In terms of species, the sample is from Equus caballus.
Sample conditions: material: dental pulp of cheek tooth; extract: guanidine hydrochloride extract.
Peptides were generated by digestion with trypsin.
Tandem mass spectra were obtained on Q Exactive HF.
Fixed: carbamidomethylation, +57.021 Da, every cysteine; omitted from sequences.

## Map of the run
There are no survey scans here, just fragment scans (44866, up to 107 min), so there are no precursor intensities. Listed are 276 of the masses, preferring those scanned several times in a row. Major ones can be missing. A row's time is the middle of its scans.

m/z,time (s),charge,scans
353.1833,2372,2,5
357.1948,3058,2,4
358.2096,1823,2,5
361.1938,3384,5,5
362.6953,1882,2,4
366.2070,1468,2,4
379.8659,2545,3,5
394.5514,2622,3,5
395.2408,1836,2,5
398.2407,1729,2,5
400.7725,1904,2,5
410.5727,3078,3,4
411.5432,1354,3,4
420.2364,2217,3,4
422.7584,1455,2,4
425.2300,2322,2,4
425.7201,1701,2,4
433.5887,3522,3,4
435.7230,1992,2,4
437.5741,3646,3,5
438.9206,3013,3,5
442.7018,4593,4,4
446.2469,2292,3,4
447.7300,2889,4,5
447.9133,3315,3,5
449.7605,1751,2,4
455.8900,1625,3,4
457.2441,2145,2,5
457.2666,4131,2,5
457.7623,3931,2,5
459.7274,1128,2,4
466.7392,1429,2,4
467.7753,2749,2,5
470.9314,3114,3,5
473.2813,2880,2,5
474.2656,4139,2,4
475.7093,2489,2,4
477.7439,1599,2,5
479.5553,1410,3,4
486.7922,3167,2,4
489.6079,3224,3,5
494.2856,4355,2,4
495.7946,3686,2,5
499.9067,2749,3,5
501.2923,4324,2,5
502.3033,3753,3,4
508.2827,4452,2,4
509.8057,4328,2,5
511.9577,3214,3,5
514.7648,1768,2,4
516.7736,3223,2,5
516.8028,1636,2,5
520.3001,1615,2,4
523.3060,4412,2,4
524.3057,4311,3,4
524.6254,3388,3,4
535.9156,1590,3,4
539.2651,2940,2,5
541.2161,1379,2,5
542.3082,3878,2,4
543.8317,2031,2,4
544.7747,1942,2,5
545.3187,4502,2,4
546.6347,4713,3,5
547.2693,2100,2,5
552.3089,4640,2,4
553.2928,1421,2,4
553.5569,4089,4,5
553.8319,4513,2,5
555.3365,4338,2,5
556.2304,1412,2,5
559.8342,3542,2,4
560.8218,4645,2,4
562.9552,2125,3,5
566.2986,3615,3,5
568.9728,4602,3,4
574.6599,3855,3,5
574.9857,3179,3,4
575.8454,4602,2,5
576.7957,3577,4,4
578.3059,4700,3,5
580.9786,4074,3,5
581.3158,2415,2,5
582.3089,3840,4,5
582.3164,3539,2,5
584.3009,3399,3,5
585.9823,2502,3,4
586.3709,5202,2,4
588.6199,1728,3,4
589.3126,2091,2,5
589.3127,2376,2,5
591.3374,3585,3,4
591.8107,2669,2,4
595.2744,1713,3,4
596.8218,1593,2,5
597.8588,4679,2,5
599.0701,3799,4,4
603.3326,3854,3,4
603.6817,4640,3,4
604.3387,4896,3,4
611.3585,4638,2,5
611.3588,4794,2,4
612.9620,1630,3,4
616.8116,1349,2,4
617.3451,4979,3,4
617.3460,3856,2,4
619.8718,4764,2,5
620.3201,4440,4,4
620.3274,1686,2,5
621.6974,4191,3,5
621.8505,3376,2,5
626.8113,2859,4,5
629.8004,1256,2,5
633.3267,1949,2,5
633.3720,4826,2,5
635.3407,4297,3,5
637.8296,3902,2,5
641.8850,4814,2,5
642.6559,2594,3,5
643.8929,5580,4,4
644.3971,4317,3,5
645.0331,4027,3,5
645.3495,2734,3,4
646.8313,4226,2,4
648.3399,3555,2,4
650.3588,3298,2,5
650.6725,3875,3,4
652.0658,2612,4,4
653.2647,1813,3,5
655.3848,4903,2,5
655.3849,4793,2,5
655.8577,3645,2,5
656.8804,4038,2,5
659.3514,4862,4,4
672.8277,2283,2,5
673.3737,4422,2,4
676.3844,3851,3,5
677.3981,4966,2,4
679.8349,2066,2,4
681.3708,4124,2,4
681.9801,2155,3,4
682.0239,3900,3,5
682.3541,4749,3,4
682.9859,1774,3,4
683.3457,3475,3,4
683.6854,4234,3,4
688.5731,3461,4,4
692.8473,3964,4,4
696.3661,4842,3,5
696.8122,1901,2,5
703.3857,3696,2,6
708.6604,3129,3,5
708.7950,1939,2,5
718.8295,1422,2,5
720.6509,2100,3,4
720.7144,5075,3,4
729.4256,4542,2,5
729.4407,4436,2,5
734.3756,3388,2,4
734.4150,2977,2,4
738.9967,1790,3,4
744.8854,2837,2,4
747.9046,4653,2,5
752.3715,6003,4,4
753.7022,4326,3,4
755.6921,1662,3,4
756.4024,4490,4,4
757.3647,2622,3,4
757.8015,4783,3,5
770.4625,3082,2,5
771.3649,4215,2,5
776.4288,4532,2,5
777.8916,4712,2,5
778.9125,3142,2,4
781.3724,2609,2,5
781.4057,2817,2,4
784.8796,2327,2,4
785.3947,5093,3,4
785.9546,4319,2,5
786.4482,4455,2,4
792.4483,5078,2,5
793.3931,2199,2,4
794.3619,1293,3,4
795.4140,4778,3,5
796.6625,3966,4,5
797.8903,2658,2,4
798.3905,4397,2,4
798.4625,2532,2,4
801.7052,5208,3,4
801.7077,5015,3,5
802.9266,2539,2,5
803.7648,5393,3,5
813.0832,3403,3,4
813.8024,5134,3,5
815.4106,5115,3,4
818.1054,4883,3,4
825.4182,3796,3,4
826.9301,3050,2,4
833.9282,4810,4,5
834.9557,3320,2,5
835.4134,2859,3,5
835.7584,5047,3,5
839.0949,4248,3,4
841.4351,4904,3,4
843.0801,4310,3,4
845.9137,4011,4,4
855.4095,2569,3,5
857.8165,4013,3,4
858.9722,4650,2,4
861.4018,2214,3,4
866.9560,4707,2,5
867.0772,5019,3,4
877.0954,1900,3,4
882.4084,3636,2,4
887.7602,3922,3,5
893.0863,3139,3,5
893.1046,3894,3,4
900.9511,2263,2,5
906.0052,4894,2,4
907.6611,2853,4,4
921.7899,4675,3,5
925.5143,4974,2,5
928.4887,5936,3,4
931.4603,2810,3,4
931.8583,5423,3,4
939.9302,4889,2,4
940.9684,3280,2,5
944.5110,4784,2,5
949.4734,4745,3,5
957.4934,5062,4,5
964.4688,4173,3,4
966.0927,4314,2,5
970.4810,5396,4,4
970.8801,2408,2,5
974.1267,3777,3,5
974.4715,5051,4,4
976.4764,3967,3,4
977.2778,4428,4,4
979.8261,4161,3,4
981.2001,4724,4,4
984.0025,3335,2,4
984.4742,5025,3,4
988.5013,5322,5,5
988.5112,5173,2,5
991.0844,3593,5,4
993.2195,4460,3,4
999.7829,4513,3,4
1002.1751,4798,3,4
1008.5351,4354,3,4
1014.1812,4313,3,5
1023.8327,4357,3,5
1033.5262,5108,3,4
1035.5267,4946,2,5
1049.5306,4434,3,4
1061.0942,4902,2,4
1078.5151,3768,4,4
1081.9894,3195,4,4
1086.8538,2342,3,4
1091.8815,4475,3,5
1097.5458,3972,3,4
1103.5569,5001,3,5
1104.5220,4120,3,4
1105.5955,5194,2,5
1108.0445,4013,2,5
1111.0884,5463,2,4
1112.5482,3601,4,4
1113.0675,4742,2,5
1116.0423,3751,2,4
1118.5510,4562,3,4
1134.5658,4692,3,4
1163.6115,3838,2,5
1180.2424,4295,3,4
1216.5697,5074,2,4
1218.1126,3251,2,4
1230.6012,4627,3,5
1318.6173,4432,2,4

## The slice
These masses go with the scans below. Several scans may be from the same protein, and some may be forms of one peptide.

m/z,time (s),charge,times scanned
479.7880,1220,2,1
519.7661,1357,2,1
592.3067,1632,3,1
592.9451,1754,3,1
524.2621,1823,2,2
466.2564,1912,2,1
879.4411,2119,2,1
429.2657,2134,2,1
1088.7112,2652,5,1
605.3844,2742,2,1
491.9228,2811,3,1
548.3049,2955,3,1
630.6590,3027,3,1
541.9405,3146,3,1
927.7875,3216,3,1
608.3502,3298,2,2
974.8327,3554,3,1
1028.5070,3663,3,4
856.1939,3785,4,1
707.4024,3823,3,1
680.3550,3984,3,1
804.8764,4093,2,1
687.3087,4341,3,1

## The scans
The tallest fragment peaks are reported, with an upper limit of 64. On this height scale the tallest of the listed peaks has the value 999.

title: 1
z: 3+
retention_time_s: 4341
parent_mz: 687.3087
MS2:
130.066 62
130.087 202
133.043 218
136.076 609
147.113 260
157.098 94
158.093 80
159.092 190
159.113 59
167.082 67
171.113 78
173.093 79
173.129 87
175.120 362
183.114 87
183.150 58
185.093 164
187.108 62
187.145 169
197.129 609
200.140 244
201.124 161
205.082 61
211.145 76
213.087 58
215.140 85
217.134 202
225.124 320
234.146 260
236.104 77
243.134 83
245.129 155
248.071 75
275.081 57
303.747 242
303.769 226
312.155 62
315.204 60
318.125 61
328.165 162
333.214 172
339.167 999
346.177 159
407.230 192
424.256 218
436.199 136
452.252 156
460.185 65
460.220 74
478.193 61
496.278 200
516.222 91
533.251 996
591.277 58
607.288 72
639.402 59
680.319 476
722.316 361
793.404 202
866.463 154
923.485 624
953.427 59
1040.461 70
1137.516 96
First choice: EAPFTNFDPSCLFPTCR selected as M+1 (fairly high)
Source protein: Carbonic anhydrase 3 (CA3, P07450)
Fragment matches: 133.043 Imm-C(cam); 158.093 y1-NH3; 173.093 a2; 175.120 y1; 318.125 y2-NH3; 328.165 internal-PFT-H2O; 346.177 internal-PFT; 436.199 y3; 460.220 internal-PFTN; 478.193 internal-TNFD; 516.222 y4-NH3; 533.251 y4; 607.288 internal-PFTNF; 680.319 y5; 722.316 internal-PFTNFD; 793.404 y6; 953.427 y7; 1040.461 y8; 1137.516 y9

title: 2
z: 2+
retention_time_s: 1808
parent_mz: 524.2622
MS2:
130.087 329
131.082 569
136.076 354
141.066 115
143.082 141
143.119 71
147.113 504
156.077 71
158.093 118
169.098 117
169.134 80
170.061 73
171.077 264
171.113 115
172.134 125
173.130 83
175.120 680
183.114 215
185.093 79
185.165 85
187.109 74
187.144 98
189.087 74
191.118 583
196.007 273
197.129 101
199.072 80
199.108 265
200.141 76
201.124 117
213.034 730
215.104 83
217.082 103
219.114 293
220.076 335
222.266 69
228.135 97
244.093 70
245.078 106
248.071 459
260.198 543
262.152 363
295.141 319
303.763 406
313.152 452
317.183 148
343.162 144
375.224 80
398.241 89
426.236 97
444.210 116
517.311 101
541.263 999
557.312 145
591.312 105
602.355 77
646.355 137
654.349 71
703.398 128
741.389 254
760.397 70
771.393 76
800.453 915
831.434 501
First choice: SCPTNLDIK (high)
Source protein: Dihydropyrimidine dehydrogenase [NADP(+)] (DPYD, A0A9L0RNT1)
Fragment matches: 130.087 y1-NH3; 147.113 y1; 220.076 a2; 248.071 b2; 260.198 y2; 295.141 internal-PTN-H2O; 313.152 internal-PTN; 343.162 internal-NLD; 375.224 y3; 426.236 internal-PTNL; 444.210 internal-TNLD; 541.263 internal-PTNLD; 602.355 y5; 654.349 internal-PTNLDI; 703.398 y6; 800.453 y7

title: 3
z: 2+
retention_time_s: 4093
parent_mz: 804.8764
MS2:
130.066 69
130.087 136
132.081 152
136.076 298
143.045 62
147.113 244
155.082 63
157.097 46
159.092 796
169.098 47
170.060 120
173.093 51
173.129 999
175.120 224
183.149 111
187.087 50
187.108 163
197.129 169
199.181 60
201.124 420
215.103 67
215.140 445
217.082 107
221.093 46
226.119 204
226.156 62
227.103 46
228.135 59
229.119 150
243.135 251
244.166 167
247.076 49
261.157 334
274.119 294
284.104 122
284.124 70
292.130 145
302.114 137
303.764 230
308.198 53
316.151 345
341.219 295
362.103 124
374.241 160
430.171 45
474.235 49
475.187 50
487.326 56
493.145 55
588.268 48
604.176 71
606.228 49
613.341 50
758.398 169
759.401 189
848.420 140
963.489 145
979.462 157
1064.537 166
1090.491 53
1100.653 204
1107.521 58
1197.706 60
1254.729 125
First choice: SLDWQMDMDLLNK (high)
Source protein: 26S proteasome non-ATPase regulatory subunit 6 (PSMD6, A0A5F5PW11)
Fragment matches: 130.087 y1-NH3; 147.113 y1; 159.092 Imm-W; 173.129 a2; 201.124 b2; 261.157 y2; 316.151 b3; 341.219 internal-LLN; 362.103 internal-DMD; 374.241 y3; 430.171 internal-DWQ; 475.187 internal-DMDL; 487.326 y4; 493.145 internal-MDMD; 848.420 y7; 979.462 y8; 1090.491 y9-NH3; 1107.521 y9

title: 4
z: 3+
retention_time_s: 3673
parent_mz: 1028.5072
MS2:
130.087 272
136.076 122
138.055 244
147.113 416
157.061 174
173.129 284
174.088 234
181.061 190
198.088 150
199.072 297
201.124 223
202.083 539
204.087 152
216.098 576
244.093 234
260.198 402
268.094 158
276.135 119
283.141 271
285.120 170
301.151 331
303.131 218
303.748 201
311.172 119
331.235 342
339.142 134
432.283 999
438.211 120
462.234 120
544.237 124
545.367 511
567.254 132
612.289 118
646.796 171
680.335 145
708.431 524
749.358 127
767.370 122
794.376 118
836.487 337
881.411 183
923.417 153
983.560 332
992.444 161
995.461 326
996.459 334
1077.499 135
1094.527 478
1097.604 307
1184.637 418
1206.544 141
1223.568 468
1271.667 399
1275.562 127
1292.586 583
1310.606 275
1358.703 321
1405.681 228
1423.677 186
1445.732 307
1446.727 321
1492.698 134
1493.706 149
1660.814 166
First choice: NSVNELSHNVESISQSSSSNFQYITALK (high)
Source protein: Fibrinogen beta chain (FGB, F6PH38)
Fragment matches: 130.087 y1-NH3; 136.076 Imm-Y; 147.113 y1; 173.129 internal-LS-CO; 174.088 a2; 198.088 internal-SQ-H2O; 201.124 internal-LS; 202.083 b2; 216.098 internal-SQ; 244.093 internal-NE; 260.198 y2; 276.135 internal-FQ; 283.141 b3-H2O; 285.120 internal-SQS-H2O; 301.151 b3; 303.131 internal-SQS; 331.235 y3; 339.142 internal-SHN; 432.283 y4; 438.211 internal-SHNV; 544.237 b5; 545.367 y5; 612.289 b11(2+); 646.796 b12-H2O(2+); 708.431 y6; 836.487 y7; 881.411 b8; 983.560 y8; 995.461 b9; 996.459 b9 iso1; 1077.499 b10-NH3; 1094.527 b10; 1097.604 y9; 1184.637 y10; 1206.544 b11-NH3; 1223.568 b11; 1271.667 y11; 1292.586 b12-H2O; 1310.606 b12; 1358.703 y12; 1405.681 b13-H2O; 1423.677 b13; 1445.732 y13; 1446.727 y13 iso1; 1492.698 b14-H2O; 1493.706 b14-H2O iso1; 1660.814 y15

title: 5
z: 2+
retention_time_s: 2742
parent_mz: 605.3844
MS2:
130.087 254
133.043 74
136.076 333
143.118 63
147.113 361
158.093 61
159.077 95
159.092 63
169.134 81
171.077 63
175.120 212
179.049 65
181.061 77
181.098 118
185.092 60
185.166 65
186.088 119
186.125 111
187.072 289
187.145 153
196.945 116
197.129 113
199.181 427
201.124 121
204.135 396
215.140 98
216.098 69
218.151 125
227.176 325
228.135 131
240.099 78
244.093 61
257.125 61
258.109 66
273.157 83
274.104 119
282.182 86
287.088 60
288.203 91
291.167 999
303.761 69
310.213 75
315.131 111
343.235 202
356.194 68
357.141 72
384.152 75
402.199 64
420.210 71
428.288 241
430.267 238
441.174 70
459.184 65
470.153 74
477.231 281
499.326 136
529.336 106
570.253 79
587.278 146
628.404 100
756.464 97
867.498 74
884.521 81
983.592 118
First choice: LLVQQVVSPVK (high)
Source protein: Malonyl-CoA-acyl carrier protein transacylase, mitochondrial (MCAT, F6Z8Z2)
Fragment matches: 130.087 y1-NH3; 147.113 y1; 199.181 a2; 227.176 b2; 343.235 y3; 356.194 internal-VQQ; 430.267 y4; 529.336 y5; 628.404 y6; 756.464 y7; 867.498 y8-NH3; 884.521 y8; 983.592 y9

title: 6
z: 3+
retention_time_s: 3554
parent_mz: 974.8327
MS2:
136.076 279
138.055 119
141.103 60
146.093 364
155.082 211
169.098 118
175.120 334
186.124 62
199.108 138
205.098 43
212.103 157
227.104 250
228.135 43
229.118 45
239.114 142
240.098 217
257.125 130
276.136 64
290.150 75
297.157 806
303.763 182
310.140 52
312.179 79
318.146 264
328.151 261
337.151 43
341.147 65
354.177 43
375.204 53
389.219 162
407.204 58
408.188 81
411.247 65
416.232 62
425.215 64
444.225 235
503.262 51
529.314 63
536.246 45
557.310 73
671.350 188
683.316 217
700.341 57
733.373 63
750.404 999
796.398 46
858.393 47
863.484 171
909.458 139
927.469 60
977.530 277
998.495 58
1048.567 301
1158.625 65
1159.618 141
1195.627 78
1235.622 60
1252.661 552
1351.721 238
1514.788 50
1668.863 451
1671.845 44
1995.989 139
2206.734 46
First choice: QQPAQFINPETPGYVGFANLPNQVHR (high)
Source protein: Septin (SEPTIN2, A0A9L0R6Y1)
Fragment matches: 136.076 Imm-Y; 141.103 internal-PA-CO; 155.082 internal-PG; 169.098 internal-PA; 175.120 y1; 199.108 internal-TP; 205.098 internal-GF; 212.103 internal-NP; 227.104 internal-PE; 228.135 internal-IN; 239.114 b2-H2O; 240.098 b2-NH3; 257.125 b2; 276.136 internal-QF; 297.157 internal-QPA; 310.140 internal-PET-H2O; 312.179 y2; 318.146 internal-PGY; 328.151 internal-PET; 337.151 b3-NH3; 341.147 internal-NPE; 354.177 b3; 375.204 internal-FIN; 389.219 internal-QFI; 407.204 b4-H2O; 408.188 b4-NH3; 411.247 y3; 425.215 b4; 444.225 internal-PAQF; 503.262 internal-QFIN; 536.246 b5-NH3; 557.310 internal-PAQFI; 671.350 internal-PAQFIN; 683.316 b6-NH3; 700.341 b6; 733.373 y6-NH3; 750.404 y6; 796.398 b7-NH3; 863.484 y7; 909.458 b8-H2O; 927.469 b8; 977.530 y8; 998.495 y18(2+); 1048.567 y9; 1195.627 y10; 1235.622 y11-NH3; 1252.661 y11; 1351.721 y12; 1514.788 y13; 1668.863 y15; 1995.989 y18

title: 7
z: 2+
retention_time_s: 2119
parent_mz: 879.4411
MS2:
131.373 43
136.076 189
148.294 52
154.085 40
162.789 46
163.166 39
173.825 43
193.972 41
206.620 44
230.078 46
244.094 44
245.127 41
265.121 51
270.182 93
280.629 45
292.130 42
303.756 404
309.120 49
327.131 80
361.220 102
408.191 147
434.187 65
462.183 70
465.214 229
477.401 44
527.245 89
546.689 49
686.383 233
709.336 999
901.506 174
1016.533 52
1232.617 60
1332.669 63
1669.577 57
First choice: (pyro)-QQSVTGSADSKPIDVSR (fairly high)
Source protein: Aminoacyl tRNA synthetase complex interacting multifunctional protein 1 (AIMP1, A0A9L0SAW2)
Fragment matches: 245.127 y2-NH3; 309.120 b3-H2O; 327.131 b3; 361.220 y3; 408.191 b4-H2O; 527.245 b5; 686.383 y6; 901.506 y8; 1016.533 y9; 1332.669 y13

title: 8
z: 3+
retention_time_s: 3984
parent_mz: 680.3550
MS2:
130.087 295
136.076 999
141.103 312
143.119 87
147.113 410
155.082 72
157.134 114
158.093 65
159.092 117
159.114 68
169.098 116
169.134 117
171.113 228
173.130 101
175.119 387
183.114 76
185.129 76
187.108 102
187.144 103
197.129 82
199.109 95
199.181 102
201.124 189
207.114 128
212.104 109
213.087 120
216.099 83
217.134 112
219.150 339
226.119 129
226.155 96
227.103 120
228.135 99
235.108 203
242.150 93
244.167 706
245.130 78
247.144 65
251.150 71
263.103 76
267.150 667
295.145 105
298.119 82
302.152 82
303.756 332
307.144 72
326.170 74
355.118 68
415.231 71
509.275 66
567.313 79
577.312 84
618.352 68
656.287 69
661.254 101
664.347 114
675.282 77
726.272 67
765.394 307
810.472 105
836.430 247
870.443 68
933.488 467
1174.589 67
First choice: FVNPFGLASATPATSASMIR selected as M+1 (fairly high)
Source protein: Dihydropyrimidine dehydrogenase [NADP(+)] (DPYD, A0A9L0RNT1)
Fragment matches: 158.093 y1-NH3; 175.119 y1; 219.150 a2; 242.150 internal-GLA; 245.130 y4-NH3(2+); 247.144 b2; 302.152 internal-PFG; 577.312 y5; 664.347 y6; 765.394 y7; 836.430 y8; 933.488 b9; 1174.589 y12-H2O

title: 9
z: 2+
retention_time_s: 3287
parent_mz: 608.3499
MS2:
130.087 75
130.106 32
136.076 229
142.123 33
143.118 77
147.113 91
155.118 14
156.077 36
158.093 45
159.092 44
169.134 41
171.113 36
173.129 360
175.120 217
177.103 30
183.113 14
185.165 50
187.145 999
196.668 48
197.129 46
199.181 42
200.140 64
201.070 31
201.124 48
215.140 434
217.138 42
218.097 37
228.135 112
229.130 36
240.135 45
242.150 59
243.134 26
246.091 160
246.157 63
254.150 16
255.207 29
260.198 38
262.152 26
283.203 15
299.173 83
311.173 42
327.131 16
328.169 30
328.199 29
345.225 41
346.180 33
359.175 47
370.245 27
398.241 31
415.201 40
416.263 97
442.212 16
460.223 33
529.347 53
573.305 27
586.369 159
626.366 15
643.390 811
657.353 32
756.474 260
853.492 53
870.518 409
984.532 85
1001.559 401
First choice: TLMNLGGLAVAR (high)
Source protein: Transgelin (TAGLN2, F6QXN5)
Fragment matches: 143.118 internal-LG-CO; 158.093 y1-NH3; 171.113 internal-LG; 175.120 y1; 187.145 a2; 197.129 b2-H2O; 200.140 internal-NL-CO; 215.140 b2; 218.097 internal-MN-CO; 228.135 internal-NL; 229.130 y2-NH3; 242.150 internal-GLA; 246.091 internal-MN; 246.157 y2; 299.173 internal-GGLA; 328.169 b3-H2O; 328.199 y3-NH3; 345.225 y3; 346.180 b3; 359.175 internal-LMN; 416.263 y4; 442.212 b4-H2O; 460.223 b4; 529.347 y5; 573.305 b5; 586.369 y6; 626.366 y7-NH3; 643.390 y7; 756.474 y8; 853.492 y9-NH3; 870.518 y9; 984.532 y10-NH3; 1001.559 y10

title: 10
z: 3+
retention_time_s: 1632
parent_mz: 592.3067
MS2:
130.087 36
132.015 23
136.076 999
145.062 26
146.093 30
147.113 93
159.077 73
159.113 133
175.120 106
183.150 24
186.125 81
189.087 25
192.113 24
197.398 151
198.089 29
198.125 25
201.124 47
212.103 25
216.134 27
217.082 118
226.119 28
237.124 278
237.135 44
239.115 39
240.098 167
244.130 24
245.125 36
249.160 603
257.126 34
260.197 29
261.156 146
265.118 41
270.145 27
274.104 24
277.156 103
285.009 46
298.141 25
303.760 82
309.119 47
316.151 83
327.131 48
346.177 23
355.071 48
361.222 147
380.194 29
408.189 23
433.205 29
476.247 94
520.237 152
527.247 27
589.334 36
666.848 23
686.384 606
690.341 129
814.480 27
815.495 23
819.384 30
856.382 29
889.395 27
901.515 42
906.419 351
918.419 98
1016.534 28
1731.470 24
Compared with scan 7, the neutral mass is about 17.03 Da heavier. The peaks in common include that scan's y3, y6, y8 and y9.
First choice: QQSVTGSADSKPIDVSR (high)
Source protein: Aminoacyl tRNA synthetase complex interacting multifunctional protein 1 (AIMP1, A0A9L0SAW2)
Fragment matches: 175.120 y1; 239.115 b2-H2O; 240.098 b2-NH3; 245.125 y2-NH3; 257.126 b2; 274.104 internal-SAD; 327.131 b3-NH3; 361.222 y3; 476.247 y4; 527.247 b5-NH3; 589.334 y5; 666.848 y13(2+); 686.384 y6; 814.480 y7; 856.382 b9-H2O; 901.515 y8; 1016.534 y9
Probably mixed in: YLSEVASGDNK/2 at m/z 591.79, with 147.113 y1; 261.156 y2; 277.156 b2; 433.205 y4; 520.237 y5; 690.341 y7; 819.384 y8; 906.419 y9

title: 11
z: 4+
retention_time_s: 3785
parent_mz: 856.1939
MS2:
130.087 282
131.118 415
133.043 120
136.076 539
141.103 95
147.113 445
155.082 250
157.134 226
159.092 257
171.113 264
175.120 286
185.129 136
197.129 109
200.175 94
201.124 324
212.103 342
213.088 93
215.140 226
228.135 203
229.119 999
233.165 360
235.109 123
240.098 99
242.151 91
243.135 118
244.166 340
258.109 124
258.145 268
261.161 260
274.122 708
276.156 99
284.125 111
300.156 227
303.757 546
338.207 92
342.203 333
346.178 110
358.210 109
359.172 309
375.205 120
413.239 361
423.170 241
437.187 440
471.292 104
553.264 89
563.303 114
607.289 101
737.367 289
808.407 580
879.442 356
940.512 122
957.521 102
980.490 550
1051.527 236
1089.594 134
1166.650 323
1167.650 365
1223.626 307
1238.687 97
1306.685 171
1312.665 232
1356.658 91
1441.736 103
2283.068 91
First choice: VEILAPPDGSVPGDRITFDAFPGEPDKELNPK selected as M+1 (fairly high)
Source protein: Aminoacyl tRNA synthetase complex interacting multifunctional protein 1 (AIMP1, A0A9L0SAW2)
Fragment matches: 130.087 y1-NH3; 147.113 y1; 201.124 a2; 229.119 b2; 244.166 y2; 284.125 internal-PGE; 342.203 b3; 358.210 y3; 471.292 y4; 553.264 internal-PPDGSV; 940.512 y8; 1223.626 y11; 1441.736 y13

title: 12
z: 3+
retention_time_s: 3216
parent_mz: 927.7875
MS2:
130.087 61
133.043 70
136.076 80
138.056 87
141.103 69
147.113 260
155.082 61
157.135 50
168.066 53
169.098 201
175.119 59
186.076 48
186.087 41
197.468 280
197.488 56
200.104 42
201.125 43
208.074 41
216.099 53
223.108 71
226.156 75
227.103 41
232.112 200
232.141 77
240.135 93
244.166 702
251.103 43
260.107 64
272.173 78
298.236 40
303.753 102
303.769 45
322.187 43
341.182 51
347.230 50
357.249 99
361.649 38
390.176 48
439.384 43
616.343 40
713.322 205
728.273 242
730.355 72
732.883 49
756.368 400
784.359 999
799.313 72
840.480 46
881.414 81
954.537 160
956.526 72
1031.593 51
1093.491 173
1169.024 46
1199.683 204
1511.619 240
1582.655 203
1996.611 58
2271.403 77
First choice: (ac)-AEGERQAPPDSSEDAPAATQNFIIPK (fairly high)
Source protein: Serine/threonine-protein phosphatase 2A activator (PTPA, A0A5F5PWV8)
Fragment matches: 130.087 y1-NH3; 141.103 internal-AP-CO; 147.113 y1; 169.098 internal-AP; 200.104 internal-QA; 226.156 y2-H2O; 240.135 internal-APA; 244.166 y2; 341.182 internal-PAAT; 357.249 y3; 390.176 internal-QNF; 713.322 b6; 756.368 a7; 784.359 b7; 881.414 b8; 1031.593 y9; 1093.491 b10; 1199.683 y11; 1511.619 b14; 1582.655 b15

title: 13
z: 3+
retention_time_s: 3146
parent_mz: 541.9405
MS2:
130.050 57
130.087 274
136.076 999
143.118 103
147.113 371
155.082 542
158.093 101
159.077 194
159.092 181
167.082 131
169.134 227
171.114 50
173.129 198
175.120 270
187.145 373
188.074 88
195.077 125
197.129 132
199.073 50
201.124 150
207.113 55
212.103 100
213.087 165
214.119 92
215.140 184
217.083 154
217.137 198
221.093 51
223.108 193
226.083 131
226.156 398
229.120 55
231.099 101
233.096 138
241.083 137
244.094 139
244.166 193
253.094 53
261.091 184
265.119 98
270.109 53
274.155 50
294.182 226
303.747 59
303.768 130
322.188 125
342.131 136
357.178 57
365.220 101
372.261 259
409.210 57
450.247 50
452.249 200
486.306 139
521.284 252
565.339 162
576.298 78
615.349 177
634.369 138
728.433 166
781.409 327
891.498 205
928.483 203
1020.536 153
First choice: EETLMEYLENPKK (high)
Source protein: Cytochrome c (CYCS, P00004)
Fragment matches: 130.087 y1-NH3; 136.076 Imm-Y; 147.113 y1; 231.099 a2; 241.083 b2-H2O; 342.131 b3-H2O; 357.178 internal-LEN; 372.261 y3; 486.306 y4; 576.298 y9(2+); 615.349 y5; 728.433 y6; 891.498 y7; 1020.536 y8
Probably mixed in: GPFSEISAFK/2 at m/z 541.78, with 155.082 b2; 294.182 y2; 365.220 y3; 452.249 y4; 565.339 y5; 781.409 y7; 928.483 y8

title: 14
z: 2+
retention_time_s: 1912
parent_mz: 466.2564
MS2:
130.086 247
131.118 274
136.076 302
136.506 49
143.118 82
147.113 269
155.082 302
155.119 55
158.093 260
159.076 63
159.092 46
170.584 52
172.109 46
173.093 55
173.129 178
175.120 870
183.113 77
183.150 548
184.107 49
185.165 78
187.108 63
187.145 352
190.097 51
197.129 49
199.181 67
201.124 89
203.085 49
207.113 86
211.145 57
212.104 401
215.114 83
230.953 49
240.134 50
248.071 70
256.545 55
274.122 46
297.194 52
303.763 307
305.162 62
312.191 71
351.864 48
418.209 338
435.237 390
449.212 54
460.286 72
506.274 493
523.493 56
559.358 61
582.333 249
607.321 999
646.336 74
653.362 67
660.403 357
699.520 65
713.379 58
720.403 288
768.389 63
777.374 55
First choice: GGPLTAPYR (high)
Source protein: Carbonic anhydrase 3 (CA3, P07450)
Fragment matches: 136.076 Imm-Y; 155.082 internal-GP; 158.093 y1-NH3; 173.093 internal-TA; 175.120 y1; 183.150 internal-PL-CO; 184.107 a3; 211.145 internal-PL; 212.104 b3; 312.191 internal-PLT; 418.209 y3-NH3; 435.237 y3; 506.274 y4; 607.321 y5; 720.403 y6

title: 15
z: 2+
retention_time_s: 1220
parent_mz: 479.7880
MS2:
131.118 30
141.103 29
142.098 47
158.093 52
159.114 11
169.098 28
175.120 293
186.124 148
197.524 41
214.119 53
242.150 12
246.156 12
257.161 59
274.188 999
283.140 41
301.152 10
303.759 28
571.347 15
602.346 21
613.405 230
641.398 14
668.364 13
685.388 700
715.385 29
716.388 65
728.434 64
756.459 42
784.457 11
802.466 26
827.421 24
First choice: RVLAMNVR (fairly high)
Source protein: Malonyl-CoA-acyl carrier protein transacylase, mitochondrial (MCAT, F6Z8Z2)
Fragment matches: 158.093 y1-NH3; 175.120 y1; 186.124 internal-NV-CO; 214.119 internal-NV; 257.161 y2-NH3; 274.188 y2; 571.347 b5; 668.364 b6-NH3; 685.388 b6; 756.459 a7; 784.457 b7; 802.466 y7

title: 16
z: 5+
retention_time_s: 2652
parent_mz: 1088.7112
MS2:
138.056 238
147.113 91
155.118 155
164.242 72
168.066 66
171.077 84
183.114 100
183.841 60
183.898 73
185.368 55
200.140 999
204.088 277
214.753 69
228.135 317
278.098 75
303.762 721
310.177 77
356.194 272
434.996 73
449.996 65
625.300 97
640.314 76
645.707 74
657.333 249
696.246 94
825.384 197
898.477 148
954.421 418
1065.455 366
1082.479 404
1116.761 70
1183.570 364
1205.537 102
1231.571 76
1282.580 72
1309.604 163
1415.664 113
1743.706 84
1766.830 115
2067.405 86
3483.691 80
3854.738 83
First choice: unidentified

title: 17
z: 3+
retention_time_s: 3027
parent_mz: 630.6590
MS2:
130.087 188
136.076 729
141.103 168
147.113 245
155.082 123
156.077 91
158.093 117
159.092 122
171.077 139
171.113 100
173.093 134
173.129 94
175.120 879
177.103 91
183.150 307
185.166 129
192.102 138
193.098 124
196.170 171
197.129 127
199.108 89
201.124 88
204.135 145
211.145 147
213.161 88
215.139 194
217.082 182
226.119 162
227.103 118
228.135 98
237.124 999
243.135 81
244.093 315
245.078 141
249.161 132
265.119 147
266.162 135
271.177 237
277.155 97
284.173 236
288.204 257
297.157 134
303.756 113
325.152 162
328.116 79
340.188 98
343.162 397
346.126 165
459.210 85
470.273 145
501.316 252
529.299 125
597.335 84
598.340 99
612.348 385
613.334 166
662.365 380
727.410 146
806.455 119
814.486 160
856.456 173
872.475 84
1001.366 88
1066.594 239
First choice: TYTDELTPIESAVSVHK (fairly high)
Source protein: NADH dehydrogenase [ubiquinone] iron-sulfur protein 3, mitochondrial (NDUFS3, A0A5F5PRK6)
Fragment matches: 130.087 y1-NH3; 136.076 Imm-Y; 147.113 y1; 237.124 a2; 265.119 b2; 266.162 y2-H2O; 284.173 y2; 328.116 internal-TDE-H2O; 340.188 internal-PIE; 346.126 internal-TDE; 459.210 internal-TDEL; 470.273 y4; 727.410 y7; 856.456 y8; 1066.594 y10

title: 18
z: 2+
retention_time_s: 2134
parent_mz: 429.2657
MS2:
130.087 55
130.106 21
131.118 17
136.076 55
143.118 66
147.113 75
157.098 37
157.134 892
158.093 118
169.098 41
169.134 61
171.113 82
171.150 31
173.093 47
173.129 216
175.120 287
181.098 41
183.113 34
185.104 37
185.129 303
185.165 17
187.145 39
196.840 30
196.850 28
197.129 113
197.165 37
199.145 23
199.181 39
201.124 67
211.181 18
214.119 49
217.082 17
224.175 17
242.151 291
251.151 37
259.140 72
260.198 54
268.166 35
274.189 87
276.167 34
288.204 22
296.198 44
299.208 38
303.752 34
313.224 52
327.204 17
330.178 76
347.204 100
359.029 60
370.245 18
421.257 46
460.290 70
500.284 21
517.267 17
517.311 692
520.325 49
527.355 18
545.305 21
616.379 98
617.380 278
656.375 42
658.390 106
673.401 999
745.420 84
First choice: ALGVGLATR (high)
Source protein: Peripheral myelin protein 2 (PMP2, F7BLJ9)
Fragment matches: 143.118 internal-LG-CO; 157.098 internal-GV; 157.134 a2; 158.093 y1-NH3; 171.113 internal-LG; 173.093 internal-AT; 175.120 y1; 185.129 b2; 214.119 internal-GVG; 242.151 b3; 259.140 y2-NH3; 276.167 y2; 327.204 internal-LGVG; 330.178 y3-NH3; 347.204 y3; 460.290 y4; 500.284 y5-NH3; 517.311 y5; 616.379 y6; 656.375 y7-NH3; 673.401 y7

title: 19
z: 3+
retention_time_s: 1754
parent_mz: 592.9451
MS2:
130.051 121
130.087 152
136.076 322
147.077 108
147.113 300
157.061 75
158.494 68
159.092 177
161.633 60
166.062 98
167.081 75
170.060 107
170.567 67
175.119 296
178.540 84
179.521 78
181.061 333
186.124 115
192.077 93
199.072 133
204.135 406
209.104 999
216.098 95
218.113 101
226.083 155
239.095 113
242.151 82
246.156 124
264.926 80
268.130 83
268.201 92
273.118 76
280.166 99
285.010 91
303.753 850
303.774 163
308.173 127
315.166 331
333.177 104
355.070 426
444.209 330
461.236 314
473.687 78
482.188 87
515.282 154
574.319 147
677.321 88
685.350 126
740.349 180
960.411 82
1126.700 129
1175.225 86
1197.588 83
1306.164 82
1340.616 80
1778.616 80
First choice: ENPRNFSDDQLQEGK (fairly high)
Source protein: Transgelin (TAGLN2, F6QXN5)
Fragment matches: 130.087 y1-NH3; 147.113 y1; 186.124 y2-H2O; 204.135 y2; 216.098 a2; 226.083 b2-H2O; 315.166 y3-H2O; 333.177 y3; 444.209 y4-NH3; 461.236 y4; 574.319 y5; 685.350 y6-NH3; 740.349 b6-H2O; 960.411 b8

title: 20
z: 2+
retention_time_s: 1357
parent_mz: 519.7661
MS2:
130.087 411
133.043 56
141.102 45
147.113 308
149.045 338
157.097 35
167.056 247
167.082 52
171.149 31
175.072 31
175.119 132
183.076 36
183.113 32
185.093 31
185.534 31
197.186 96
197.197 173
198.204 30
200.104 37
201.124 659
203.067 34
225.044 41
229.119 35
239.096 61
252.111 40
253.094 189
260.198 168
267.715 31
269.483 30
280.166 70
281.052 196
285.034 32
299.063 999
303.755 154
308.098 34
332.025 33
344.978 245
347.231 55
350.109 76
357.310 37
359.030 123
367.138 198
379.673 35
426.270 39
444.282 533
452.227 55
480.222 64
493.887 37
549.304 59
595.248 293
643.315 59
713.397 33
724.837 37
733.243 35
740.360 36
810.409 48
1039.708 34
First choice: DINHDPSLK (high)
Source protein: Carbonic anhydrase 3 (CA3, P07450)
Fragment matches: 130.087 y1-NH3; 147.113 y1; 201.124 a2; 229.119 b2; 260.198 y2; 347.231 y3; 367.138 internal-NHD; 426.270 y4-H2O; 444.282 y4; 452.227 a4; 480.222 b4; 595.248 b5; 810.409 y7

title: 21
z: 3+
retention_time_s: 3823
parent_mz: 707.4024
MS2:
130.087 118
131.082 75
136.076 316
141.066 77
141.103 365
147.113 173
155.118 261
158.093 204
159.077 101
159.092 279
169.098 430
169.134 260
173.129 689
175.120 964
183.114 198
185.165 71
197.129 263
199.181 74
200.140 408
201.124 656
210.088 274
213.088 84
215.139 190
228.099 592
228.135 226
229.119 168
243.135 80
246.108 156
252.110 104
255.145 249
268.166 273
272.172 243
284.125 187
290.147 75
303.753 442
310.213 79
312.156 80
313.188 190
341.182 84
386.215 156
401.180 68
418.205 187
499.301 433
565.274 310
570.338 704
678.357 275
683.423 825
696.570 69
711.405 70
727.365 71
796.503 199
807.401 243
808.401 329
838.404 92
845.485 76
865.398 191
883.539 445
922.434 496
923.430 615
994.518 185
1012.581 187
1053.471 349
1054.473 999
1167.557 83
First choice: APVLSKDPADIESILALNPR selected as M+1 (high)
Source protein: Dihydropyrimidine dehydrogenase [NADP(+)] (DPYD, A0A9L0RNT1)
Fragment matches: 141.103 a2; 158.093 y1-NH3; 169.098 b2; 175.120 y1; 255.145 y2-NH3; 268.166 b3; 272.172 y2; 284.125 internal-DPA; 310.213 internal-PVL; 341.182 internal-KDP; 386.215 y3; 499.301 y4; 570.338 y5; 683.423 y6; 711.405 b7; 796.503 y7; 883.539 y8; 994.518 b10; 1012.581 y9

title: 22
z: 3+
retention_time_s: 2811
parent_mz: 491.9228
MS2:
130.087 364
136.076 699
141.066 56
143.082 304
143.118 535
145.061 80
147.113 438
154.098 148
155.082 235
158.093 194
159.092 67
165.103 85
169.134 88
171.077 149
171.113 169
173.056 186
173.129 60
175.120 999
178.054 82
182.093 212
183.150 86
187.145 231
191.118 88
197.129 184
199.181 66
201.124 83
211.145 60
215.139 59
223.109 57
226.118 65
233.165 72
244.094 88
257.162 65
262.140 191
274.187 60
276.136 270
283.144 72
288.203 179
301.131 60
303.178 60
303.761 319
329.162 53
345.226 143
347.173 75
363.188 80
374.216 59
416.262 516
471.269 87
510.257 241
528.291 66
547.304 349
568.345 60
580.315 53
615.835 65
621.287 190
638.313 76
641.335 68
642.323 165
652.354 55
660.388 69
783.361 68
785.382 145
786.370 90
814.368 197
First choice: GDAAVRDELMAAVR (high)
Source protein: 26S proteasome non-ATPase regulatory subunit 6 (PSMD6, A0A5F5PW11)
Fragment matches: 145.061 a2; 158.093 y1-NH3; 173.056 b2; 175.120 y1; 244.094 b3; 257.162 y2-NH3; 274.187 y2; 345.226 y3; 416.262 y4; 547.304 y5; 580.315 y10(2+); 615.835 y11(2+); 660.388 y6; 786.370 a8; 814.368 b8

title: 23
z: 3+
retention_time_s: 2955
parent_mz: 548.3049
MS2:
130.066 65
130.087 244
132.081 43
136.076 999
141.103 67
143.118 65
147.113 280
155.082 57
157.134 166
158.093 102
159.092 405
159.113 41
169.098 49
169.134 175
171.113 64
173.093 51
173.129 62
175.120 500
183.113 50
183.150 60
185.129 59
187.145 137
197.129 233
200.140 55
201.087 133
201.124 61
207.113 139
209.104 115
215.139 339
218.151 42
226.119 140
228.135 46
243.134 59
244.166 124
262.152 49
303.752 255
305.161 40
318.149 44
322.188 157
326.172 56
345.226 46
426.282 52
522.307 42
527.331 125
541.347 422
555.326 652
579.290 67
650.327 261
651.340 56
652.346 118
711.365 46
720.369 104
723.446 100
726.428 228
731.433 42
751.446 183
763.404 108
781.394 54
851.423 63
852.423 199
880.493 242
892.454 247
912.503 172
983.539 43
First choice: RVVAEPVELAQEFR (high)
Source protein: NADH dehydrogenase [ubiquinone] iron-sulfur protein 3, mitochondrial (NDUFS3, A0A5F5PRK6)
Fragment matches: 158.093 y1-NH3; 175.120 y1; 226.119 y3(2+); 305.161 y2-NH3; 322.188 y2; 326.172 internal-EPV; 426.282 b4; 527.331 a5; 555.326 b5; 579.290 y4; 650.327 y5; 751.446 b7; 763.404 y6; 880.493 b8; 892.454 y7

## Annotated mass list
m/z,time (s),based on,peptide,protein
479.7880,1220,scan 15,RVLAMNVR,MCAT
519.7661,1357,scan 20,DINHDPSLK,CA3
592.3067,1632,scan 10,QQSVTGSADSKPIDVSR,AIMP1
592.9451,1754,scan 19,ENPRNFSDDQLQEGK,TAGLN2
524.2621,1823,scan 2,SCPTNLDIK,DPYD
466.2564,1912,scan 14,GGPLTAPYR,CA3
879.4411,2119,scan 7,(pyro)-QQSVTGSADSKPIDVSR,AIMP1
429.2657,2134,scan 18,ALGVGLATR,PMP2
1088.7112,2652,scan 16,unassigned,-
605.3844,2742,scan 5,LLVQQVVSPVK,MCAT
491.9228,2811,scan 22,GDAAVRDELMAAVR,PSMD6
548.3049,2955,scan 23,RVVAEPVELAQEFR,NDUFS3
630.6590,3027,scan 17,TYTDELTPIESAVSVHK,NDUFS3
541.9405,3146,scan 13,EETLMEYLENPKK,CYCS
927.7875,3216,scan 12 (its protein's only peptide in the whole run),(ac)-AEGERQAPPDSSEDAPAATQNFIIPK,PTPA (rests on one peptide)
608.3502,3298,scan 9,TLMNLGGLAVAR,TAGLN2
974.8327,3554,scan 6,QQPAQFINPETPGYVGFANLPNQVHR,SEPTIN2
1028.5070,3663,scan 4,NSVNELSHNVESISQSSSSNFQYITALK,FGB
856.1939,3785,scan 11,VEILAPPDGSVPGDRITFDAFPGEPDKELNPK selected as M+1,AIMP1
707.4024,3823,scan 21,APVLSKDPADIESILALNPR selected as M+1,DPYD
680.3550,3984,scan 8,FVNPFGLASATPATSASMIR selected as M+1,DPYD
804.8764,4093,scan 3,SLDWQMDMDLLNK,PSMD6
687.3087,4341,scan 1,EAPFTNFDPSCLFPTCR selected as M+1,CA3

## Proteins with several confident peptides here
- Scans 1, 14 and 20: 3 peptides of Carbonic anhydrase 3 (CA3, P07450). These scans cover residues 37-45, 81-89 and 172-188 of its 260 residues.
- Scans 2, 8 and 21: 3 peptides of Dihydropyrimidine dehydrogenase [NADP(+)] (DPYD, A0A9L0RNT1). These scans cover residues 2-21, 90-98 and 542-561 of its 1042 residues.
- Scans 3 and 22: 2 peptides of 26S proteasome non-ATPase regulatory subunit 6 (PSMD6, A0A5F5PW11). These scans cover residues 33-46 and 112-124 of its 441 residues.
- Scans 5 and 15: 2 peptides of Malonyl-CoA-acyl carrier protein transacylase, mitochondrial (MCAT, F6Z8Z2). These scans cover residues 57-64 and 366-376 of its 435 residues.
- Scans 7, 10 and 11: 2 peptides of Aminoacyl tRNA synthetase complex interacting multifunctional protein 1 (AIMP1, A0A9L0SAW2). These scans cover residues 190-206 and 288-319 of its 351 residues.
- Scans 9 and 19: 2 peptides of Transgelin (TAGLN2, F6QXN5). These scans cover residues 148-159 and 177-191 of its 219 residues.
- Scans 17 and 23: 2 peptides of NADH dehydrogenase [ubiquinone] iron-sulfur protein 3, mitochondrial (NDUFS3, A0A5F5PRK6). These scans cover residues 245-261 and 318-331 of its 364 residues.